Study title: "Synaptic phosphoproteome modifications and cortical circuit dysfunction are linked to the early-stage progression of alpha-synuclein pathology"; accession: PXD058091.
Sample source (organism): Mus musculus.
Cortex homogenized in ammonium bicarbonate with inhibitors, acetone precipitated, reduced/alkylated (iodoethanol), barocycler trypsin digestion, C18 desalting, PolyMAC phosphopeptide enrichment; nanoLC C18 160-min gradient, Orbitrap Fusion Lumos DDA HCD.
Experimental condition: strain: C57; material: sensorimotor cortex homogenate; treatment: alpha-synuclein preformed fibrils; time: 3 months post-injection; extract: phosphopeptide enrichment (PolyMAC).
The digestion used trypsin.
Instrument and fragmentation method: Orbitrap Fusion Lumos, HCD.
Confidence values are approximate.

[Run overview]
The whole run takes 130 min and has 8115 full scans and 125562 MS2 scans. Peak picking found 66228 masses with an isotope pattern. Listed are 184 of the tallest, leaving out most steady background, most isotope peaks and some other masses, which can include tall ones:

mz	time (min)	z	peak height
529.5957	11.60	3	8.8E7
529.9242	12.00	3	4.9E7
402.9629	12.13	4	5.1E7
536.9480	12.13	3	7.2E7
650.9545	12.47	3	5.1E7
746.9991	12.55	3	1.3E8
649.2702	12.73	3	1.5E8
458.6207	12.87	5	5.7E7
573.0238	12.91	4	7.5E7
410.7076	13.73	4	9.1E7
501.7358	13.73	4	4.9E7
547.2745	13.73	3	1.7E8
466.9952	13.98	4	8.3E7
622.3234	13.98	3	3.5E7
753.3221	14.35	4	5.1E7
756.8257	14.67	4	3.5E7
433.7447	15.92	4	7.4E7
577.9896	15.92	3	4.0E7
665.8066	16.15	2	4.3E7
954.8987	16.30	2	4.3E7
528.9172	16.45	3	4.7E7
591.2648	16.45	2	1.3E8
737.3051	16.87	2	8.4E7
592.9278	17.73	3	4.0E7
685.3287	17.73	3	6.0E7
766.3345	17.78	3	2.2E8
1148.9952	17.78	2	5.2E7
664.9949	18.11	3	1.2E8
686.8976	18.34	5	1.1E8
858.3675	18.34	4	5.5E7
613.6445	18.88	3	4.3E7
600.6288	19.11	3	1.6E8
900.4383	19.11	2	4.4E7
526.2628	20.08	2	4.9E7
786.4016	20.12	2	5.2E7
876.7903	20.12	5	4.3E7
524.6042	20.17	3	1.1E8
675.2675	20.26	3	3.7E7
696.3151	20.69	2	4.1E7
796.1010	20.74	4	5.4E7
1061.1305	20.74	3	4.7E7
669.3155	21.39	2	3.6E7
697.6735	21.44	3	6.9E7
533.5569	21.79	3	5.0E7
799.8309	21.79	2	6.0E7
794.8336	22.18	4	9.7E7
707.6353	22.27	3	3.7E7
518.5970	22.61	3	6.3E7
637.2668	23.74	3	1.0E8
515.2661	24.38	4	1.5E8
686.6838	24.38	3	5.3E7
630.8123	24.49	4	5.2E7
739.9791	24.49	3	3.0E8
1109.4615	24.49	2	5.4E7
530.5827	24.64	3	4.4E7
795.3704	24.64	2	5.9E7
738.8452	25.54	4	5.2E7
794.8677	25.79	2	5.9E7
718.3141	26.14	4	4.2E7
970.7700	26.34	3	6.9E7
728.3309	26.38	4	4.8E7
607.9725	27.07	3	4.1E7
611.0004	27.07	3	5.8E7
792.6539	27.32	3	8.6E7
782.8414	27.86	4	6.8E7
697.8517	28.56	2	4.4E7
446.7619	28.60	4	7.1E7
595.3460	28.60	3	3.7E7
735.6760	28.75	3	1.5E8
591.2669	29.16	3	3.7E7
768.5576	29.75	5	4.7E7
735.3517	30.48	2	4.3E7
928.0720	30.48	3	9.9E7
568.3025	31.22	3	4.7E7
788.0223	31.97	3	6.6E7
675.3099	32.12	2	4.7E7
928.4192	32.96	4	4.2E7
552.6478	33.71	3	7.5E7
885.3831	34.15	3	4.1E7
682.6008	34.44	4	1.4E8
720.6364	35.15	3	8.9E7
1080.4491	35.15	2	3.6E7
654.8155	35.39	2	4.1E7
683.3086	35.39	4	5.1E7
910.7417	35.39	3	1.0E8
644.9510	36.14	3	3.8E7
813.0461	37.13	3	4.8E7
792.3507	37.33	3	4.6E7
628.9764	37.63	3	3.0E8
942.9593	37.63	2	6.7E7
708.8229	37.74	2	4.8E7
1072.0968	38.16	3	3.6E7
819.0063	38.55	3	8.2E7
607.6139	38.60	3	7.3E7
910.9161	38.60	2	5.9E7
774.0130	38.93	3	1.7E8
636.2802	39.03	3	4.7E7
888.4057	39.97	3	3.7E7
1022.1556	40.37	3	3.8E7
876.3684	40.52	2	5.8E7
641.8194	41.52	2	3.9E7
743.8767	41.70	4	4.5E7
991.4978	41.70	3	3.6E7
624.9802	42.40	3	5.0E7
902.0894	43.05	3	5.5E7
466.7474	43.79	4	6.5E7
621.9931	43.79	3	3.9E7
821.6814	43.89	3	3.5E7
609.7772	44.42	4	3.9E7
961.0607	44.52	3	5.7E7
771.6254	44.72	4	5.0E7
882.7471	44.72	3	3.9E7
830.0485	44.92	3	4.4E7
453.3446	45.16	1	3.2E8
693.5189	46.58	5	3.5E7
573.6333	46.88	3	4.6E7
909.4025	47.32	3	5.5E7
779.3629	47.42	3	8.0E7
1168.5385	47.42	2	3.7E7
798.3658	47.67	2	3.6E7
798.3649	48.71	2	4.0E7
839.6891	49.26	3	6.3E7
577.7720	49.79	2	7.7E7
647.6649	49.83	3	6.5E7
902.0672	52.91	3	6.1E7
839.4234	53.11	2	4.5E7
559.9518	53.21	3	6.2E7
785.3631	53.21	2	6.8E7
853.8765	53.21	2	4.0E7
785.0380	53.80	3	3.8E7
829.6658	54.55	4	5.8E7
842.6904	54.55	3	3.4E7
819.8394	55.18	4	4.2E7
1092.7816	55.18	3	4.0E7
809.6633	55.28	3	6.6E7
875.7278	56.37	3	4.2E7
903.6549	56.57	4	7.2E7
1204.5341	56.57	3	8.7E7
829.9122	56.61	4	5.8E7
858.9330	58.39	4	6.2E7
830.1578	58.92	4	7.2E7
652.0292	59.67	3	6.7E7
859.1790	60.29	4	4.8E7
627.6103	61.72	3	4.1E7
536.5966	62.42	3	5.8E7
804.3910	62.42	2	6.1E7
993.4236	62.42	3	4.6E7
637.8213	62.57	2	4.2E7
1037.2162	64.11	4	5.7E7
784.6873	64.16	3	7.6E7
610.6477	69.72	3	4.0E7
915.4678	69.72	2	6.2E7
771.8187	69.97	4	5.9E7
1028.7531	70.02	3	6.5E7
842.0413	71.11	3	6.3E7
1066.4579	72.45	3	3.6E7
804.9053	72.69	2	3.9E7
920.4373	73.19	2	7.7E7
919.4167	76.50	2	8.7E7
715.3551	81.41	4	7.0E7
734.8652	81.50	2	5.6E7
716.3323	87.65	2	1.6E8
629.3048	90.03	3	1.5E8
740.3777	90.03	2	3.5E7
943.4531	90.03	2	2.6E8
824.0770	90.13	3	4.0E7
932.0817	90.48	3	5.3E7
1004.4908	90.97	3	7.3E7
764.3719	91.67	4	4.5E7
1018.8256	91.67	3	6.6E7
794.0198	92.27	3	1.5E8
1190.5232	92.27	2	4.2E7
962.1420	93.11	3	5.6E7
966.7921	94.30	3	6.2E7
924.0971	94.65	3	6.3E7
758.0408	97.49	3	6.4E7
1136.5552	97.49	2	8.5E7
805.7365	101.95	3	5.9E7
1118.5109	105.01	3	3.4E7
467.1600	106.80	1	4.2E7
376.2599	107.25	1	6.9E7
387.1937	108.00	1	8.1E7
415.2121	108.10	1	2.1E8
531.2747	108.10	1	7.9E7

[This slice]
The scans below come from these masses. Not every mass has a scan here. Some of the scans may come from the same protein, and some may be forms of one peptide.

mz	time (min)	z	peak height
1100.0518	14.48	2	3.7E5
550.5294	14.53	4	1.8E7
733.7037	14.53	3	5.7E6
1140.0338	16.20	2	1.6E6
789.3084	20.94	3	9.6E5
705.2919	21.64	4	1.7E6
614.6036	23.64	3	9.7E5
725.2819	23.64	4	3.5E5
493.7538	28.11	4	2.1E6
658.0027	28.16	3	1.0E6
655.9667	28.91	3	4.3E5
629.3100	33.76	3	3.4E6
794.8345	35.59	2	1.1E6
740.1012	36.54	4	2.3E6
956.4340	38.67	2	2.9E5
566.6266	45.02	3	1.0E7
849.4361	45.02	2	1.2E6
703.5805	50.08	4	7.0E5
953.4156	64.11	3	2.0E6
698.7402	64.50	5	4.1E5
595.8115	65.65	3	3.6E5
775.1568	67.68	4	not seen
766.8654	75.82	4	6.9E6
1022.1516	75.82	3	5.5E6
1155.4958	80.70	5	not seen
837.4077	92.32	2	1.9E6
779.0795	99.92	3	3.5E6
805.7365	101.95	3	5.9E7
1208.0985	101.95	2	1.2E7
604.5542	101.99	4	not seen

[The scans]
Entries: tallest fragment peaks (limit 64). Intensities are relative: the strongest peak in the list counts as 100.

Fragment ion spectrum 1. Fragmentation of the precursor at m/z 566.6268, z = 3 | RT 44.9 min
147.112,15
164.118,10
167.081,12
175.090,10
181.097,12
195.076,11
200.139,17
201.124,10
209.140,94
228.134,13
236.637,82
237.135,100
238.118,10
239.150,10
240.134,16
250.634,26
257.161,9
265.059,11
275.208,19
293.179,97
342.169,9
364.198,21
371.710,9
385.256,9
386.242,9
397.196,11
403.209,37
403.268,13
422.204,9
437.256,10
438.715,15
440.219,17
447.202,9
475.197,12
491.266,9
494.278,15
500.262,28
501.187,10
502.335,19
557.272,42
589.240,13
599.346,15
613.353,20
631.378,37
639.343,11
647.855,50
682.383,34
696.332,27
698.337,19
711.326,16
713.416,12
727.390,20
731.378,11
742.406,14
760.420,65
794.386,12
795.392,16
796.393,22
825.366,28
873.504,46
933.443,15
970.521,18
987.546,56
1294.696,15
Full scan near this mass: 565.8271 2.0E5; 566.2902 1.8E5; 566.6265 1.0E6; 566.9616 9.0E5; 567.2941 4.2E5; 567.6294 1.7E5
Rank 1: HVPS[Phospho]PLNLEEVQKK (confident)
Peak identities:
  237.135 b2
  209.140 a2
  760.420 y6
  987.546 y8
  873.504 y7
  631.378 y5
  403.209 b4-H3PO4
  682.383 y12-H3PO4(2+)
  825.366 b7
  500.262 b5-H3PO4
  250.634 b5-H3PO4(2+)
  364.198 b7-H3PO4(2+)
  613.353 b6-H3PO4
  727.390 b7-H3PO4
  502.335 y4
  275.208 y2
  970.521 y8-NH3
  200.139 int(LN-CO)
  711.326 b6
  147.112 y1
  599.346 y10(2+)
  494.278 y8(2+)
  742.406 y6-H2O
  228.134 int(LN)
  403.268 y3
  589.240 int(PS[Phospho]PLN)
  475.197 int(PS[Phospho]PL)
  731.378 y12(2+)
  265.059 int(PS[Phospho])
  501.187 b4
  437.256 y7(2+)
  385.256 y3-H2O
  257.161 int(QK)
  386.242 y3-NH3
  371.710 y6-H2O(2+)

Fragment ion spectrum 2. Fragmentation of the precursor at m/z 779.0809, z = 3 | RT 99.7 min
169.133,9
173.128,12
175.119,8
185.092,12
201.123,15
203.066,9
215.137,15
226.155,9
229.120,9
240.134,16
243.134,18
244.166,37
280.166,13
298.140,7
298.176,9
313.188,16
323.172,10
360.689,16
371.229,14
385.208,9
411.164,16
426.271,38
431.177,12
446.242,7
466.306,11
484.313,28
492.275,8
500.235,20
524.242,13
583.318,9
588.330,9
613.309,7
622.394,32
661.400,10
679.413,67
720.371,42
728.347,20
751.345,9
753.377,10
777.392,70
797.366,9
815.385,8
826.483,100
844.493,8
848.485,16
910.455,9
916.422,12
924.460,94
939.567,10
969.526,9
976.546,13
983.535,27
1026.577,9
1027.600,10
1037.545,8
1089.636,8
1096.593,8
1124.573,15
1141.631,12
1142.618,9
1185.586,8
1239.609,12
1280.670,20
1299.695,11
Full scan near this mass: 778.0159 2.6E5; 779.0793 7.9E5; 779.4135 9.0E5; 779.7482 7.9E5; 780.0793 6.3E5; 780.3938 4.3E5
Rank 1: IEKLPSISDLDSIFGPVLS[Phospho]PK (confident)
Peak identities:
  826.483 y8-H3PO4
  924.460 y8
  777.392 y7
  679.413 y7-H3PO4
  720.371 y6
  426.271 y4-H3PO4
  244.166 y2
  622.394 y6-H3PO4
  484.313 b4
  983.535 b9
  500.235 int(PSISD)
  1280.670 b12-H2O
  243.134 b2
  360.689 y6(2+)
  313.188 y3-H3PO4
  411.164 y3
  215.137 a2
  1124.573 y10
  201.123 int(SI)
  371.229 b3
  280.166 int(LPS-H2O)
  185.092 int(PS)
  1141.631 y11-H3PO4
  173.128 int(SI-CO)
  431.177 int(SDLD)
  1239.609 y11
  466.306 b4-H2O
  939.567 y9-H3PO4
  298.176 int(LPS)
  203.066 int(SD)
  385.208 int(PSIS)
  226.155 y2-H2O
  229.120 int(DL)
  1037.545 y9
  492.275 b9(2+)
Another precursor seems to contribute: VAMQDATAQMAMLQFISSGLPK/3 at m/z 780.06, with y8 848.485, b9 916.422, y9 976.546, y10 1089.636

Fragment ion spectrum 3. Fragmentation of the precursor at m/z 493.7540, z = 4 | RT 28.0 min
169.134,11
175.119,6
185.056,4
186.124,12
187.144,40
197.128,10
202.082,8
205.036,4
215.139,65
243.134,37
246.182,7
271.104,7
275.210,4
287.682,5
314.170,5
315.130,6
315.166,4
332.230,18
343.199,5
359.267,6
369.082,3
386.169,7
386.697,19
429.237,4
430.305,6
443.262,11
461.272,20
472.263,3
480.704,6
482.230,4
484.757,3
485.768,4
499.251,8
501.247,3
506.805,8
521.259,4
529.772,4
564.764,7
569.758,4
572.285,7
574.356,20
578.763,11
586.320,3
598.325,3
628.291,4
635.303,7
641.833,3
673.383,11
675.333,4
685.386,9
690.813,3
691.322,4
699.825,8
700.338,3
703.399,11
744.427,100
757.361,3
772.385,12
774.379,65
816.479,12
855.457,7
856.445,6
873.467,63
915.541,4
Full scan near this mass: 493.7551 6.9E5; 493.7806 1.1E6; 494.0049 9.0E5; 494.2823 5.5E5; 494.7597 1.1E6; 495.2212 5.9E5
Rank 1: SNS[Phospho]PQKHTPVLELEGKK (probable) or SNSPQKHT[Phospho]PVLELEGKK (unlikely)
Peak identities (first sequence):
  461.272 y4
  574.356 y5
  332.230 y3
  816.479 y7
  578.763 b10(2+)
  703.399 y6
  443.262 y4-H2O
  685.386 y6-H2O
  699.825 b12(2+)
  506.805 y9(2+)
  202.082 b2
  271.104 b3-H3PO4
  635.303 b11(2+)
  480.704 b8(2+)
  343.199 y6-H2O(2+)
  287.682 y5(2+)
  185.056 b2-NH3
  569.758 b10-H2O(2+)
  529.772 b10-H3PO4(2+)
  915.541 y8
  275.210 y2
  315.166 int(EGK)
  690.813 b12-H2O(2+)
  586.320 b11-H3PO4(2+)
  369.082 b3

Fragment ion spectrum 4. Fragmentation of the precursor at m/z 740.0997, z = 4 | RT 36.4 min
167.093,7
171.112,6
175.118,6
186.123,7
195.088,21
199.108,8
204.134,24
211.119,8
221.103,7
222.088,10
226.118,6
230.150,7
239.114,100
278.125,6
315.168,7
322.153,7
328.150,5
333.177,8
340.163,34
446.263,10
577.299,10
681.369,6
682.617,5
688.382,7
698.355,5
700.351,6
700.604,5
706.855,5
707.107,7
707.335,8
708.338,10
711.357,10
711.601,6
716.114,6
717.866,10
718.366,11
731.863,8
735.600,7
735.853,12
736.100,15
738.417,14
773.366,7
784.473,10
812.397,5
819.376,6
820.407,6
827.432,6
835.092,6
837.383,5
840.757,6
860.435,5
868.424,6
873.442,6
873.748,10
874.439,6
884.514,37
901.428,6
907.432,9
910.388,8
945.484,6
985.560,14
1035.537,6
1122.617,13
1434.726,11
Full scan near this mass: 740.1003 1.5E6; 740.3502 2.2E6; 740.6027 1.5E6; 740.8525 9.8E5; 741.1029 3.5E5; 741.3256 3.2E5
Rank 1: THTPSPTS[Phospho]PKSNS[Phospho]PQKHTPVLELEGK (unlikely) or THTPS[Phospho]PTS[Phospho]PKSNSPQKHTPVLELEGK (unlikely) or THTPS[Phospho]PTSPKSNS[Phospho]PQKHTPVLELEGK (unlikely) or THTPSPTSPKS[Phospho]NS[Phospho]PQKHTPVLELEGK (unlikely)
Peak identities (first sequence):
  239.114 b2
  884.514 y8
  340.163 b3
  204.134 y2
  736.100 prec-NH3(4+) M+1
  738.417 y13(2+)
  985.560 y9
  1122.617 y10
  735.853 prec-NH3(4+)
  446.263 y4
  199.108 int(TP)
  211.119 a2
  333.177 y3
  167.093 y3(2+)
  735.600 prec-H2O(4+)
  322.153 b3-H2O
  186.123 y2-H2O
  315.168 y3-H2O
  688.382 y6
  221.103 b2-H2O
  226.118 int(PQ)
  171.112 int(TP-CO)
  681.369 y12-NH3(2+)

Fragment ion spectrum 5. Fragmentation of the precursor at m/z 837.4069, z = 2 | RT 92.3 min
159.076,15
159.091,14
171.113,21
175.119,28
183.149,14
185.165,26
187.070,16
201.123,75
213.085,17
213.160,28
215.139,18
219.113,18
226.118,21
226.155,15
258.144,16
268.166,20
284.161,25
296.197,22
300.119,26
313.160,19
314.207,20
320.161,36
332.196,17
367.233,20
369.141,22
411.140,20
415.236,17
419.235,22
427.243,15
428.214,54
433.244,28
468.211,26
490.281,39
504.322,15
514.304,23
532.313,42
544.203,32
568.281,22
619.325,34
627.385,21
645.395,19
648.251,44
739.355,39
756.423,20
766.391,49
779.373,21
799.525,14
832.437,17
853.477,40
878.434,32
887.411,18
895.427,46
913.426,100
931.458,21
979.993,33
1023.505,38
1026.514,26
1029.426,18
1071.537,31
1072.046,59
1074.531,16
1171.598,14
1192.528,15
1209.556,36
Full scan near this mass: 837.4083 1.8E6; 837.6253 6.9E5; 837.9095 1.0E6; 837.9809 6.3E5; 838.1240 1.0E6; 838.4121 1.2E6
Rank 1: VLTAFLPDSSVSGTS[Phospho]L (likely) or VLTAFLPDSSVS[Phospho]GTSL (unlikely) or VLTAFLPDSSVSGT[Phospho]SL (unlikely)
Peak identities (first sequence):
  201.123 y2-H3PO4
  532.313 b5
  544.203 y5
  213.160 b2
  185.165 a2
  514.304 b5-H2O
  296.197 b3-H2O
  627.385 b6-H2O
  367.233 b4-H2O
  314.207 b3
  645.395 b6
  1029.426 y10

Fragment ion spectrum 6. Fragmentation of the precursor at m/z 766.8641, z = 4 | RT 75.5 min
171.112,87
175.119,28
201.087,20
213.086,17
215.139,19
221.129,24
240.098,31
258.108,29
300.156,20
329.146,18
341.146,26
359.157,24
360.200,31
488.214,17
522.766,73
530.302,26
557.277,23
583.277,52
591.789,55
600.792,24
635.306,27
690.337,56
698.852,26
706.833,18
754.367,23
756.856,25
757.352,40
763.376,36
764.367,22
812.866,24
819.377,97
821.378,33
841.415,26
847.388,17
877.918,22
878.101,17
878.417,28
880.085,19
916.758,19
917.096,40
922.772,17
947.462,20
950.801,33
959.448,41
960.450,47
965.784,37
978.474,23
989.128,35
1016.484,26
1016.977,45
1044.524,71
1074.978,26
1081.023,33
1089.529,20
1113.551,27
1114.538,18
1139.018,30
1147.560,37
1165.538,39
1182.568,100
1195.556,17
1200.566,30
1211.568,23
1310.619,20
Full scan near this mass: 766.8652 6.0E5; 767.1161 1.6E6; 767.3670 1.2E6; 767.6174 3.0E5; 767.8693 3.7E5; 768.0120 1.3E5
Rank 1: VAEQTFIKDDYLETLSS[Phospho]PKEC[Carbamidomethyl]GLGQR (confident)
Peak identities:
  819.377 y7
  171.112 b2
  522.766 y9(2+)
  1044.524 y9
  690.337 y6
  959.448 y16(2+)
  757.352 y13(2+) M+1
  1147.560 b10
  989.128 y25(3+)
  821.378 y14(2+)
  360.200 y3
  240.098 int(EQ-H2O)
  1200.566 y11-H3PO4
  258.108 int(EQ)
  878.417 y15(2+) M+1
  175.119 y1
  1113.551 y10-H3PO4
  341.146 int(EQT-H2O)
  530.302 y5
  756.856 y13(2+)
  600.792 y11-H3PO4(2+)
  359.157 int(EQT)
  812.866 y14-NH3(2+)
  557.277 y10-H3PO4(2+)
  877.918 y15(2+)
  300.156 b3
  1089.529 y19-H3PO4(2+)
  1310.619 b11
  201.087 int(AE)
  947.462 y8
  215.139 int(TL)
  1114.538 b19-H2O(2+)
  329.146 int(AEQ)

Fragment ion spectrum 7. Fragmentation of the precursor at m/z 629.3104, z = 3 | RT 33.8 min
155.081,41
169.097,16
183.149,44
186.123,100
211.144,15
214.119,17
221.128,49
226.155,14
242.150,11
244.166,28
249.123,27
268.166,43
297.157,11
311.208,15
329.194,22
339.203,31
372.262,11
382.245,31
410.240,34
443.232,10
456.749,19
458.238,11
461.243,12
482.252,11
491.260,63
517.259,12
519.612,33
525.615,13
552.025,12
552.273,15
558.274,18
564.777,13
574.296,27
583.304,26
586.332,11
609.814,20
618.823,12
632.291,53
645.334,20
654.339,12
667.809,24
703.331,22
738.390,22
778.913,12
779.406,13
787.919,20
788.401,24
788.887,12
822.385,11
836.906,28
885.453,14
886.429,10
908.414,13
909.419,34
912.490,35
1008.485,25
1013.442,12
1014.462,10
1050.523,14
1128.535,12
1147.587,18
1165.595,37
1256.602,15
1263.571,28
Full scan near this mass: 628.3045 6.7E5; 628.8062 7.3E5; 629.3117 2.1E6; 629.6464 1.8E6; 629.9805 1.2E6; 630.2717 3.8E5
Rank 1: NVPGLAAPSS[Phospho]PTQKEGPR (probable)
Peak identities:
  186.123 a2
  491.260 y9-H3PO4(2+)
  632.291 y11(2+)
  268.166 int(PGL)
  1165.595 y11-H3PO4
  912.490 y8
  410.240 int(PGLAA)
  339.203 int(PGLA)
  836.906 y16(2+)
  1263.571 y11
  583.304 y11-H3PO4(2+)
  667.809 y12(2+)
  329.194 y3
  703.331 y13(2+)
  787.919 y16-H3PO4(2+)
  456.749 y8(2+)
  558.274 y16(3+)
  214.119 b2
  618.823 y12-H3PO4(2+)
  654.339 y13-H3PO4(2+)
  242.150 int(GLA)
  586.332 y5
  458.238 y4

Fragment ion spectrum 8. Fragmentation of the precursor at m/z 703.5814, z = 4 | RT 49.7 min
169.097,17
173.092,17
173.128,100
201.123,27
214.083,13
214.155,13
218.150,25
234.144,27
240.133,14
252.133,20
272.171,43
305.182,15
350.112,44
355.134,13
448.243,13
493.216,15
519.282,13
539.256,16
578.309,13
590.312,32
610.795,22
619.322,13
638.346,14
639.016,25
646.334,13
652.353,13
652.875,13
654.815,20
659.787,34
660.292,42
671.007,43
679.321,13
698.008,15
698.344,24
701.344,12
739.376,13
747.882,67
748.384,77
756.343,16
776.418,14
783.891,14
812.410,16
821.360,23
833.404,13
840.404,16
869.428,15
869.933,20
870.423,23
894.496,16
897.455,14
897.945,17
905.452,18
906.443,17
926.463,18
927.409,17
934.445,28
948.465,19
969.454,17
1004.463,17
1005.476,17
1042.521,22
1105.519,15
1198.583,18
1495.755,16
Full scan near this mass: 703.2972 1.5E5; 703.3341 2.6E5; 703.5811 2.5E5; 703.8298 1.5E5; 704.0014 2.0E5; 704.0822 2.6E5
Rank 1: TVPAT[Phospho]PPRTGS[Phospho]PLTVATGNDQAATEAK (possible) or TVPATPPRTGS[Phospho]PLT[Phospho]VATGNDQAATEAK (unlikely) or TVPATPPRT[Phospho]GS[Phospho]PLTVATGNDQAATEAK (unlikely) or TVPAT[Phospho]PPRT[Phospho]GSPLTVATGNDQAATEAK (unlikely)
Peak identities (first sequence):
  173.128 a2
  590.312 y6
  201.123 b2
  218.150 y2
  1004.463 y10
  1105.519 y11
  448.243 y4
  519.282 y5
  833.404 y8
  701.344 y7-NH3

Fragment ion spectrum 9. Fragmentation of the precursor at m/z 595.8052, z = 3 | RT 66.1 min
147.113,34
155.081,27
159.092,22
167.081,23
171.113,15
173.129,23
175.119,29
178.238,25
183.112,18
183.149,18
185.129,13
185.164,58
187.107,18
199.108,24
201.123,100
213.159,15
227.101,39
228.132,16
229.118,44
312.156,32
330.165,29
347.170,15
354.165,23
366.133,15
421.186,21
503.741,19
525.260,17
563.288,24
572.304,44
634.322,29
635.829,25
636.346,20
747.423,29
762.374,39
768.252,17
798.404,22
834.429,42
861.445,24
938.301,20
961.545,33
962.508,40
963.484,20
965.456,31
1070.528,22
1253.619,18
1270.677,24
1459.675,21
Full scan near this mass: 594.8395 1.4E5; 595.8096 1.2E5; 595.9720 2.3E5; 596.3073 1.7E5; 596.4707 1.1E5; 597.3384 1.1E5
Rank 1: not identified

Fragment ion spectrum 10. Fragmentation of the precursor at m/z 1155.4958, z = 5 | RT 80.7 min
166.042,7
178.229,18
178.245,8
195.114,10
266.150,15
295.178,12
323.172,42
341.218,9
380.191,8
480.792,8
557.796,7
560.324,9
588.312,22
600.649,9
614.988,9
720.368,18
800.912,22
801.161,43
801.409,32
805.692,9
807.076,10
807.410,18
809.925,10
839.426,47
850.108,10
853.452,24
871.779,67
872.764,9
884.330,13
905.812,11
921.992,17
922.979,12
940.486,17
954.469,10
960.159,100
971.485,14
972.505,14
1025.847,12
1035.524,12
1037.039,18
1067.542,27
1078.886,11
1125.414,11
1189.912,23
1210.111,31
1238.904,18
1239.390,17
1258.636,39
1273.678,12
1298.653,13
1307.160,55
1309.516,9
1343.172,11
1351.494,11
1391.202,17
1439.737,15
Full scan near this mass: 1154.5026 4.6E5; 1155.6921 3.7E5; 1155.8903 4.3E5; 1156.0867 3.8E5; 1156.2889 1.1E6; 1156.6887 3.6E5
Rank 1: unknown

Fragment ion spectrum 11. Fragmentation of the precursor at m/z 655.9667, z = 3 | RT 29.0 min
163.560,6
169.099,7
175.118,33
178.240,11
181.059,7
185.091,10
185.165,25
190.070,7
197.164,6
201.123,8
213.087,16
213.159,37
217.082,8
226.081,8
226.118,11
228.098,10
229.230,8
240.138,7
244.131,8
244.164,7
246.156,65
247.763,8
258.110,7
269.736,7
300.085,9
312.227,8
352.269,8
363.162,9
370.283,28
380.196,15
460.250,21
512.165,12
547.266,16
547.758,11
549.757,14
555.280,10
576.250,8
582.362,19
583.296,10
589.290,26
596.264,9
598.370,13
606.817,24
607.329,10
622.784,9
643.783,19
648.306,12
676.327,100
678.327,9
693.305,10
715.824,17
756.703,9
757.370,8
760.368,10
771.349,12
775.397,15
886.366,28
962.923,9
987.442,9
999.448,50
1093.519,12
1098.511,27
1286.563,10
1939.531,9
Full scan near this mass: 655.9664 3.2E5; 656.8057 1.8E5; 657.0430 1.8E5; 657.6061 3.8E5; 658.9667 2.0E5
Rank 1: KKIPDPDS[Phospho]DDVSEVDAR (confident)
Peak identities:
  676.327 y6
  246.156 y2
  175.118 y1
  370.283 b3
  589.290 y5
  460.250 y4
  643.783 y12-H3PO4(2+)
  582.362 b5
  547.266 b10-H3PO4(2+)
  775.397 y7
  1093.519 b10-H3PO4
  1286.563 y12-H3PO4
  987.442 y9-H2O
  757.370 y7-H2O
  352.269 b3-H2O
Another precursor seems to contribute: VLVLDDTNHER/2 at m/z 655.84, with b2 213.159, b3 312.227, y7 886.366, y8 999.448, y9 1098.511

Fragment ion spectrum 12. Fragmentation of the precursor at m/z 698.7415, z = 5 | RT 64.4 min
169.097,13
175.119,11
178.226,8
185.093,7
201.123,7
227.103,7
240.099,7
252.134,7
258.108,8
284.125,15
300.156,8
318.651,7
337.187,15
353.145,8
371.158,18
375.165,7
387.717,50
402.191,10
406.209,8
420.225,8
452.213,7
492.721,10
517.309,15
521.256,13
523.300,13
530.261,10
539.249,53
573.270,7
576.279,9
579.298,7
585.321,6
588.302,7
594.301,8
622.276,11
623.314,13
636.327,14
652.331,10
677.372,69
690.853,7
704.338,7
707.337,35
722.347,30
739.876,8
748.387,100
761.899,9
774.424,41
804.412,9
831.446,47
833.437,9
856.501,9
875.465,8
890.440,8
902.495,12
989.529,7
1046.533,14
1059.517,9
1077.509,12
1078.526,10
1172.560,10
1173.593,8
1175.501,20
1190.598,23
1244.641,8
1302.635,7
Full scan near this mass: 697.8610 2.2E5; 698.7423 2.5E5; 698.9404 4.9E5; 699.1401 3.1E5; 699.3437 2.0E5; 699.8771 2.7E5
Rank 1: EQVVT[Phospho]PPAASDIPADSPAPAPPGPTGSAGPPGPPGPR (probable)
Peak identities:
  748.387 y17(2+)
  677.372 y7
  539.249 int(PPAASD)
  387.717 y8(2+)
  831.446 y9
  774.424 y8
  1190.598 b12-H3PO4
  1175.501 b11
  371.158 int(PADS)
  284.125 int(PAD)
  337.187 int(PPAA)
  1046.533 y12
  636.327 b6-H3PO4
  523.300 y5
  169.097 int(PA)
  902.495 y10
  1077.509 b11-H3PO4
  175.119 y1
  420.225 int(PAPPG)
  875.465 b9-H3PO4
  1244.641 y14
  258.108 b2
  406.209 int(PGPPG)
  739.876 y17-NH3(2+)
  989.529 y11
  185.093 int(SP)
  252.134 int(PPG)
  240.099 b2-H2O
  690.853 y16-H2O(2+)

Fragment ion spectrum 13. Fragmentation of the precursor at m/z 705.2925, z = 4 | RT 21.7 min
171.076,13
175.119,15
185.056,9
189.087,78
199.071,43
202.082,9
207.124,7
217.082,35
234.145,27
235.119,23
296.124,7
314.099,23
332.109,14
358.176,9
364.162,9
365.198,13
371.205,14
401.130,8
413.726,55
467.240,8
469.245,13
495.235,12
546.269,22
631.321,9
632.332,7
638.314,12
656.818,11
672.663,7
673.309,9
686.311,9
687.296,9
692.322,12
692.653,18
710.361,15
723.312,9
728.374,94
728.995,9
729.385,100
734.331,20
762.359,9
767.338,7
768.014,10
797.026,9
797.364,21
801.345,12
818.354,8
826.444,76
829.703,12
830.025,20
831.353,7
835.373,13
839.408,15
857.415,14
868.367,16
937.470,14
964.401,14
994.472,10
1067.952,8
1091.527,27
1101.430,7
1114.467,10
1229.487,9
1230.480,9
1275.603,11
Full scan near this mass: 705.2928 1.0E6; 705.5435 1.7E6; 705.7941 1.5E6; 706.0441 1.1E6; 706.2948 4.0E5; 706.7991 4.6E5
Rank 1: DTDSTGS[Phospho]PDRDGMQPSPHEPPYHSK (likely) or DTDS[Phospho]TGSPDRDGMQPSPHEPPYHSK (unlikely)
Peak identities (first sequence):
  728.374 y6
  189.087 a2
  199.071 b2-H2O
  217.082 b2
  234.145 y2
  1091.527 y9
  235.119 int(PH)
  314.099 b3-H2O
  546.269 y9(2+)
  692.653 y18(3+) M+1
  710.361 y6-H2O
  839.408 y7-H2O
  857.415 y7
  371.205 y3
  332.109 b3
  495.235 int(PPYH)
  692.322 y18(3+)
  638.314 y11(2+)
  1275.603 y11
  994.472 y8
  358.176 int(PPY)
  364.162 int(PHE)
  631.321 y5
  401.130 b4-H2O
  207.124 int(PH-CO)

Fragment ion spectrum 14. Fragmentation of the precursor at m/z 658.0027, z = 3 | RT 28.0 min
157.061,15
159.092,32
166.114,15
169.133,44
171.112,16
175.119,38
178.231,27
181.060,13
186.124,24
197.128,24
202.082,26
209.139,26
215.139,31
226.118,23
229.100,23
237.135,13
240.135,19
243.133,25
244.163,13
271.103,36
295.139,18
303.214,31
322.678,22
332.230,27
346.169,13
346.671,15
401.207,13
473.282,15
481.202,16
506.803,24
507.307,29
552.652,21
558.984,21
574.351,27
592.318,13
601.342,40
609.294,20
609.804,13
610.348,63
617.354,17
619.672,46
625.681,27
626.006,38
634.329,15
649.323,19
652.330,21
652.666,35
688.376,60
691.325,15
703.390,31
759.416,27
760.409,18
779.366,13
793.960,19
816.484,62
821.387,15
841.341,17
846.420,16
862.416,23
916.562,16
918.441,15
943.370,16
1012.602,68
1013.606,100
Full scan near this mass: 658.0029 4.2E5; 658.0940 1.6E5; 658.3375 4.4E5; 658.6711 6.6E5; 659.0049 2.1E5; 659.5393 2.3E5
Same neutral mass as scan 3, at another charge and at about the same time. Recurring here: that scan's b2, y3, y5, y6, y7 and y9(2+).
Rank 1: SNS[Phospho]PQKHTPVLELEGKK (likely) or S[Phospho]NSPQKHTPVLELEGKK (unlikely)
Peak identities (first sequence):
  1012.602 y9
  816.484 y7
  271.103 b3-H3PO4
  652.666 prec-NH3(3+) M+1
  703.390 y6
  507.307 y9(2+) M+1
  332.230 y3
  574.351 y5
  202.082 b2
  506.803 y9(2+)
  862.416 b8-H3PO4
  652.330 prec-NH3(3+)
  793.960 y14-NH3(2+)
  617.354 y11-NH3(2+)
  841.341 b7-H2O
  943.370 b8-NH3
  691.325 b12-NH3(2+)
  592.318 int(PQKHT)

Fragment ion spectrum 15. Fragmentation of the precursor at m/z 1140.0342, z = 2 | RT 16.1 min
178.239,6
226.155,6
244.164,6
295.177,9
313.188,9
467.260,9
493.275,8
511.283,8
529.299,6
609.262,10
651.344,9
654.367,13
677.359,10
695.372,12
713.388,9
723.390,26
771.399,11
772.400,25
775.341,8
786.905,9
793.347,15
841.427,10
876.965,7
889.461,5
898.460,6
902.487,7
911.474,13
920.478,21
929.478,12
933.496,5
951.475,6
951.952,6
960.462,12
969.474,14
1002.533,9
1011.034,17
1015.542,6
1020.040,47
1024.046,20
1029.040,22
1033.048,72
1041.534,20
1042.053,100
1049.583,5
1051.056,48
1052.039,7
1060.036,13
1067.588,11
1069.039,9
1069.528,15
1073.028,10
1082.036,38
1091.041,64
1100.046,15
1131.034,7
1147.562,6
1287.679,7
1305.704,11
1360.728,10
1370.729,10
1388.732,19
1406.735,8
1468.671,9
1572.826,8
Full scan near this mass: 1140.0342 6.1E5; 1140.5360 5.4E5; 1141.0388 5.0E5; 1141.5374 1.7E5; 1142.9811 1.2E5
Rank 1: AQGQIRSPTKTHT[Phospho]PSPTS[Phospho]PK (possible) or AQGQIRS[Phospho]PTKTHTPSPTS[Phospho]PK (unlikely)
Peak identities (first sequence):
  1091.041 prec-H3PO4(2+)
  723.390 b7-H2O
  1388.732 b13-H3PO4
  793.347 y7
  654.367 b6
  695.372 y7-H3PO4
  1305.704 b12
  1067.588 b10
  609.262 y5
  313.188 y3-H3PO4
  786.905 b15-H3PO4(2+)
  1572.826 b15-H3PO4
  775.341 y7-H2O
  511.283 y5-H3PO4
  1131.034 prec-H2O(2+)
  1287.679 b12-H2O
  244.164 y2
  226.155 y2-H2O
  1049.583 b10-H2O

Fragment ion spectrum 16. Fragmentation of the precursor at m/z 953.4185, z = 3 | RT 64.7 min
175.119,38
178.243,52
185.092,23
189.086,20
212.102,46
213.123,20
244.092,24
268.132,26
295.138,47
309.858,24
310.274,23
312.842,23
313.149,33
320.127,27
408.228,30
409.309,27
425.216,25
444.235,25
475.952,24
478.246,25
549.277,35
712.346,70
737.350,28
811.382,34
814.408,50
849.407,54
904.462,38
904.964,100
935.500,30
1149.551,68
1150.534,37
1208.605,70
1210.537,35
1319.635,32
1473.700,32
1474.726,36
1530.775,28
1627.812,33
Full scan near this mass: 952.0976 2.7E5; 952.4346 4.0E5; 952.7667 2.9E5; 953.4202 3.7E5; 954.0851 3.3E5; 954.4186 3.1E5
Rank 1: LPNTYPNS[Phospho]PS[Phospho]PGPGGLGGSVHYATMAR (possible) or LPNT[Phospho]YPNS[Phospho]PSPGPGGLGGSVHYATMAR (unlikely) or LPNT[Phospho]YPNSPS[Phospho]PGPGGLGGSVHYATMAR (unlikely) or LPNTY[Phospho]PNS[Phospho]PSPGPGGLGGSVHYATMAR (unlikely)
Peak identities (first sequence):
  712.346 y6
  1149.551 y11
  849.407 y7
  814.408 y17(2+)
  295.138 int(PNT-H2O)
  212.102 int(GPG)
  175.119 y1
  549.277 y5
  313.149 int(PNT)
  1627.812 y17
  1319.635 y13
  408.228 b4-H2O
  1530.775 y16
  478.246 y4

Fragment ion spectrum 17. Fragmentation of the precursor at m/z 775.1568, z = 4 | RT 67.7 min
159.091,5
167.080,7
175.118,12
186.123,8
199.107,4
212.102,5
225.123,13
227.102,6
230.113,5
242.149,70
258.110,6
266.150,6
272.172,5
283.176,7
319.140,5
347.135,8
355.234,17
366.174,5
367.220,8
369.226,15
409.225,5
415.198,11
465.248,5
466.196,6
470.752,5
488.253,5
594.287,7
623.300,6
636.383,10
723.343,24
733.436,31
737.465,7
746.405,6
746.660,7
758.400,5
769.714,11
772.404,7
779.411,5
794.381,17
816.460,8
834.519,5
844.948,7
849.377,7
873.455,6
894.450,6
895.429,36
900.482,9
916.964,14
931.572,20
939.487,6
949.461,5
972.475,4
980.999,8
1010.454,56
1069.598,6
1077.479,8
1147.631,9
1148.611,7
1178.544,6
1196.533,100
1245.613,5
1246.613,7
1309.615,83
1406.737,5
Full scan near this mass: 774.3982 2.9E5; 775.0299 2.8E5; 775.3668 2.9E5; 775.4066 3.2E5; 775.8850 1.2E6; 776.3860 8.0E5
Rank 1: PGKPGVGDVSRPFS[Phospho]PPIHSSSPPPIAPLAR (possible) or PGKPGVGDVSRPFSPPIHSSS[Phospho]PPPIAPLAR (unlikely) or PGKPGVGDVSRPFSPPIHS[Phospho]SSPPPIAPLAR (unlikely) or PGKPGVGDVSRPFSPPIHSS[Phospho]SPPPIAPLAR (unlikely)
Peak identities (first sequence):
  931.572 y9
  175.118 y1
  1147.631 b12
  283.176 b3
  737.465 y7
  266.150 b3-NH3
  779.411 b16-H3PO4(2+)
  834.519 y8

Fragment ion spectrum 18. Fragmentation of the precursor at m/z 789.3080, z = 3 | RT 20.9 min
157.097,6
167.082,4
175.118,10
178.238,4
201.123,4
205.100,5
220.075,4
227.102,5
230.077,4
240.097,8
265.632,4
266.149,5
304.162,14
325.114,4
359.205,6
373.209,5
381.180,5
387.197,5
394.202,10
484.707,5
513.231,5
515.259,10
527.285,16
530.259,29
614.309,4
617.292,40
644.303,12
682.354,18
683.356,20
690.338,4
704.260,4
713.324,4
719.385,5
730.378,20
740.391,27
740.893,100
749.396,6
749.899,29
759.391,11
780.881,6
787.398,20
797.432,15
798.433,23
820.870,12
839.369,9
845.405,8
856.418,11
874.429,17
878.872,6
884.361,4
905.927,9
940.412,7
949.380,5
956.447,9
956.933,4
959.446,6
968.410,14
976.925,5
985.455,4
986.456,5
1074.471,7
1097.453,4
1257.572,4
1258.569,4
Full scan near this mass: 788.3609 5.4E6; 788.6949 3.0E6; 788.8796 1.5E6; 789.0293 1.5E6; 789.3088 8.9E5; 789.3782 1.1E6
Rank 1: C[Carbamidomethyl]SS[Phospho]PVDMDHSNAEGGQSPGPEK (likely) or C[Carbamidomethyl]S[Phospho]SPVDMDHSNAEGGQSPGPEK (unlikely)
Peak identities (first sequence):
  527.285 y5
  856.418 y9
  986.456 y10 M+1
  373.209 y3
  614.309 y6
  1258.569 y13 M+1
  1257.572 y13
  985.455 y10
  220.075 a2

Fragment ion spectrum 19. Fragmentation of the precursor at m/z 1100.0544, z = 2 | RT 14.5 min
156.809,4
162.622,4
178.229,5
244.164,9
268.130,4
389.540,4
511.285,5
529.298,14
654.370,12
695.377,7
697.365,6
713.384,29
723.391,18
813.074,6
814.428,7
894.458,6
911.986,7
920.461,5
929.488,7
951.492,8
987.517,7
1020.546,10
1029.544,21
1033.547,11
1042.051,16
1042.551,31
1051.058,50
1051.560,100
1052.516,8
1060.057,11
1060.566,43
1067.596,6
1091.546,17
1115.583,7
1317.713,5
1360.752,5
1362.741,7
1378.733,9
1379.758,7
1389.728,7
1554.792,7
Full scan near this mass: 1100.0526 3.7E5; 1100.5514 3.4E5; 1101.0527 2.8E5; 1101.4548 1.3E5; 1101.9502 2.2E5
Rank 1: AQGQIRS[Phospho]PTKTHTPSPTSPK (probable)
Peak identities:
  1051.560 prec-H3PO4(2+) M+1
  1051.058 prec-H3PO4(2+)
  713.384 y7
  723.391 b7-H3PO4
  1091.546 prec-NH3(2+)
  529.298 y5
  654.370 b6
  244.164 y2
  1378.733 y13
  951.492 y9
  814.428 y8
  695.377 y7-H2O
  929.488 b18-H3PO4(2+)
  511.285 y5-H2O

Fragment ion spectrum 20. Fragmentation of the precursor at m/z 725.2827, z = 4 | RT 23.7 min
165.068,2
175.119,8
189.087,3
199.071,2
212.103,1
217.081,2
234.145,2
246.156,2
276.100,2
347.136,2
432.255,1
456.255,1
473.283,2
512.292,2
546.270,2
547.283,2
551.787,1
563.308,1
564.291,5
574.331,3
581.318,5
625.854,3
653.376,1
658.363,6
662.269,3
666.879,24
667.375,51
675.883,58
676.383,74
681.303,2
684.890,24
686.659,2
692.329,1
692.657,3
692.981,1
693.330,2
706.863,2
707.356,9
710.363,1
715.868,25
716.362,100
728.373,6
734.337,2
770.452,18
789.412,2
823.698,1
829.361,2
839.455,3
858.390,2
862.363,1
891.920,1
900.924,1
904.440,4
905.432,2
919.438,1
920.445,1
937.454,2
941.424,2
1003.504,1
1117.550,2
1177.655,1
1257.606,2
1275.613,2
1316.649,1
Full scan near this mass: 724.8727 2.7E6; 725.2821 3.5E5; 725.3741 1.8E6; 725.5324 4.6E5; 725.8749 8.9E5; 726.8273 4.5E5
Rank 1: DTDSTGS[Phospho]PDRDGMQPS[Phospho]PHEPPYHSK (unlikely) or DTDS[Phospho]TGS[Phospho]PDRDGMQPSPHEPPYHSK (unlikely) or DTDS[Phospho]TGSPDRDGMQPS[Phospho]PHEPPYHSK (unlikely) or DTDST[Phospho]GSPDRDGMQPS[Phospho]PHEPPYHSK (unlikely)
Peak identities (first sequence):
  728.373 y6
  189.087 a2
  217.081 b2
  693.330 y12-H3PO4(2+)
  199.071 b2-H2O
  1257.606 y11-H3PO4
  546.270 y9(2+)
  234.145 y2
  710.363 y6-H2O

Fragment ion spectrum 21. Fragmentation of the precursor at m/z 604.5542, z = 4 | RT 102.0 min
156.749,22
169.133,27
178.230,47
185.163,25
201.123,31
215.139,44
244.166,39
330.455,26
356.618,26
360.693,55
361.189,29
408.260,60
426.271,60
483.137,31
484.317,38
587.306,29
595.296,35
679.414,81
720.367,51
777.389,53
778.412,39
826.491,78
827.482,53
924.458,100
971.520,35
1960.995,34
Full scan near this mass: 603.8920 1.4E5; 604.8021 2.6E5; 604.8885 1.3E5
Rank 1: IEKLPSIS[Phospho]DLDSIFGPVLS[Phospho]PK (possible) or IEKLPS[Phospho]ISDLDSIFGPVLS[Phospho]PK (unlikely) or IEKLPSISDLDS[Phospho]IFGPVLS[Phospho]PK (unlikely)
Peak identities (first sequence):
  924.458 y8
  679.414 y7-H3PO4
  826.491 y8-H3PO4
  426.271 y4-H3PO4
  360.693 y6(2+)
  777.389 y7
  720.367 y6
  215.139 a2
  244.166 y2
  484.317 b4
  201.123 int(SI)

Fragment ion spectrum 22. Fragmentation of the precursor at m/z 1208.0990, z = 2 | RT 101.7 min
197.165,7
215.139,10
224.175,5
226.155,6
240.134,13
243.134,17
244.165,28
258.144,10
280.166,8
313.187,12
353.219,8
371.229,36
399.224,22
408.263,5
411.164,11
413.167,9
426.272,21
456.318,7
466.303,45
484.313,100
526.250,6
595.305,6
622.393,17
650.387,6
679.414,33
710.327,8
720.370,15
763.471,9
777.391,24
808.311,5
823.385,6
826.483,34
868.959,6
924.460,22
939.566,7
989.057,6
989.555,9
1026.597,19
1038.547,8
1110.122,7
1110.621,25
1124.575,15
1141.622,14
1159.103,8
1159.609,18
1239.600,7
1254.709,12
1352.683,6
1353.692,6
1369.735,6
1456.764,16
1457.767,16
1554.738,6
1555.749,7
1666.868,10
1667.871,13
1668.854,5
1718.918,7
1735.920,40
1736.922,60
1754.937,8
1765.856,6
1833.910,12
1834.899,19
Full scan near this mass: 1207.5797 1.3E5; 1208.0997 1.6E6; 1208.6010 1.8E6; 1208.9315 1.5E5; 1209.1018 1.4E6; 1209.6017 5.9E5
Against scan 2, this peptide measures about 79.96 Da heavier. Recurring here: that scan's b4, y2, y3, y6, y7, y8, y10 and y11.
Rank 1: IEKLPS[Phospho]ISDLDSIFGPVLS[Phospho]PK (confident)
Peak identities:
  484.313 b4
  466.303 b4-H2O
  371.229 b3
  826.483 y8-H3PO4
  679.414 y7-H3PO4
  244.165 y2
  777.391 y7
  924.460 y8
  426.272 y4-H3PO4
  1834.899 y17-H3PO4 M+1
  1026.597 y10-H3PO4
  1159.609 prec-H3PO4(2+) M+1
  622.393 y6-H3PO4
  243.134 b2
  1457.767 y14-H3PO4 M+1
  1456.764 y14-H3PO4
  1124.575 y10
  720.370 y6
  1141.622 y11-H3PO4
  240.134 int(EK-H2O)
  313.187 y3-H3PO4
  1833.910 y17-H3PO4
  1254.709 y12-H3PO4
  411.164 y3
  215.139 a2
  258.144 int(EK)
  763.471 b7-H3PO4
  1159.103 prec-H3PO4(2+)
  353.219 b3-H2O
  456.318 a4
  1555.749 y14 M+1
  1239.600 y11
  939.566 y9-H3PO4
  1353.692 y12 M+1
  226.155 y2-H2O
  1352.683 y12
  1554.738 y14
  1369.735 y13-H3PO4
  650.387 b6-H3PO4

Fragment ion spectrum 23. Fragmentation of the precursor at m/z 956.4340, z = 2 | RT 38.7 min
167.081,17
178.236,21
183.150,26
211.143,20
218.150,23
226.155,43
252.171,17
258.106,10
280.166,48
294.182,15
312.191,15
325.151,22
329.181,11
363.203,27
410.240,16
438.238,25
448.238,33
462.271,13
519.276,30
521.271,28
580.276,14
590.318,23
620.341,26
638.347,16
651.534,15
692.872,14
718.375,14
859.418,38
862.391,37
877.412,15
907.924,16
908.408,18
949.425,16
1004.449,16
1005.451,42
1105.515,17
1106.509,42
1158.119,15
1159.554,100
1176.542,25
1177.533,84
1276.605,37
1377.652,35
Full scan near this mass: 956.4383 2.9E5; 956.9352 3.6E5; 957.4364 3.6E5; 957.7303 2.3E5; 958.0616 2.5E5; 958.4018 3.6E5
Rank 1: TGS[Phospho]PLTVATGNDQAATEAK (possible) or TGSPLT[Phospho]VATGNDQAATEAK (unlikely) or T[Phospho]GSPLTVATGNDQAATEAK (unlikely)
Peak identities (first sequence):
  448.238 y4
  519.276 y5
  1176.542 y12
  438.238 b5-H3PO4
  590.318 y6
  218.150 y2
  325.151 b4-H3PO4
  908.408 b9
  1105.515 y11
  1004.449 y10
  638.347 b7-H3PO4
  294.182 int(PLT-H2O)
  312.191 int(PLT)
  877.412 y17(2+)
  580.276 y12-NH3(2+)
  718.375 y7
  329.181 y3-H2O

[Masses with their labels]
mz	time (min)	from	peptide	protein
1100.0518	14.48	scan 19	AQGQIRS[Phospho]PTKTHTPSPTSPK	Cap2
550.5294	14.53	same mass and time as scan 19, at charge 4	AQGQIRS[Phospho]PTKTHTPSPTSPK	Cap2
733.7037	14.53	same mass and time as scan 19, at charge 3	AQGQIRS[Phospho]PTKTHTPSPTSPK	Cap2
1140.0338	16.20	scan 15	AQGQIRSPTKTHT[Phospho]PSPTS[Phospho]PK (only a guess)	Cap2, if the peptide is right
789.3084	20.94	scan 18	C[Carbamidomethyl]SS[Phospho]PVDMDHSNAEGGQSPGPEK (site uncertain)	Ppp6r2
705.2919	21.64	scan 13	DTDSTGS[Phospho]PDRDGMQPSPHEPPYHSK (site uncertain)	Sgip1
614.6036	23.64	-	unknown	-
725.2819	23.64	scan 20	DTDSTGS[Phospho]PDRDGMQPS[Phospho]PHEPPYHSK (only a guess)	Sgip1, if the peptide is right
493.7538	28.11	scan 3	SNS[Phospho]PQKHTPVLELEGKK (site uncertain)	Cap2
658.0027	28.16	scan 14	SNS[Phospho]PQKHTPVLELEGKK (site uncertain)	Cap2
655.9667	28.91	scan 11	KKIPDPDS[Phospho]DDVSEVDAR	Smarca4
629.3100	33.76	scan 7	NVPGLAAPSS[Phospho]PTQKEGPR	Ppp6r2
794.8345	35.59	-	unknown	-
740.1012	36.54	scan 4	THTPSPTS[Phospho]PKSNS[Phospho]PQKHTPVLELEGK (only a guess)	Cap2, if the peptide is right
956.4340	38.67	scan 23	TGS[Phospho]PLTVATGNDQAATEAK (site uncertain)	Sgip1
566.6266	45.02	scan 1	HVPS[Phospho]PLNLEEVQKK	Sgip1
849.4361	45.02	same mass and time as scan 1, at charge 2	HVPS[Phospho]PLNLEEVQKK	Sgip1
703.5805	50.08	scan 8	TVPAT[Phospho]PPRTGS[Phospho]PLTVATGNDQAATEAK (uncertain)	Sgip1, if the peptide is right
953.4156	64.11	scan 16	LPNTYPNS[Phospho]PS[Phospho]PGPGGLGGSVHYATMAR (site uncertain)	Dock7
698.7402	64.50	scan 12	EQVVT[Phospho]PPAASDIPADSPAPAPPGPTGSAGPPGPPGPR	Sgip1
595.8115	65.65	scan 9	unknown	-
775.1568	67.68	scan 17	PGKPGVGDVSRPFS[Phospho]PPIHSSSPPPIAPLAR (only a guess)	Sgip1, if the peptide is right
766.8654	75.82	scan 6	VAEQTFIKDDYLETLSS[Phospho]PKEC[Carbamidomethyl]GLGQR	Sgip1
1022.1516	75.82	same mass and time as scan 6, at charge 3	VAEQTFIKDDYLETLSS[Phospho]PKEC[Carbamidomethyl]GLGQR	Sgip1
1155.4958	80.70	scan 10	unknown	-
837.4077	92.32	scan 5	VLTAFLPDSSVSGTS[Phospho]L (site uncertain)	Fry
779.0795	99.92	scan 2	IEKLPSISDLDSIFGPVLS[Phospho]PK	Sgip1
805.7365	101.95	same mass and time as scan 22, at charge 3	IEKLPS[Phospho]ISDLDSIFGPVLS[Phospho]PK	Sgip1
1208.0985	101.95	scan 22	IEKLPS[Phospho]ISDLDSIFGPVLS[Phospho]PK	Sgip1
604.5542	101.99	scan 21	IEKLPSIS[Phospho]DLDSIFGPVLS[Phospho]PK (site uncertain)	Sgip1

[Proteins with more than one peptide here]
- Scans 1, 2, 6, 12, 13, 21, 22 and 23: 6 peptides of SH3-containing GRB2-like protein 3-interacting protein 1 (Sgip1, Q8VD37). These scans cover residues 21-45, 263-302 and 331-407 of its 806 residues. Scans 8, 17 and 20 may belong here too.
- Scans 3, 14 and 19: 2 peptides of Adenylyl cyclase-associated protein 2 (Cap2, Q9CYT6). These scans cover residues 294-330 of its 476 residues. Scans 4 and 15 may belong here too.
- Scans 7 and 18: 2 peptides of Serine/threonine-protein phosphatase 6 regulatory subunit 2 (Ppp6r2, Q8R3Q2). These scans cover residues 661-678 and 744-765 of its 923 residues.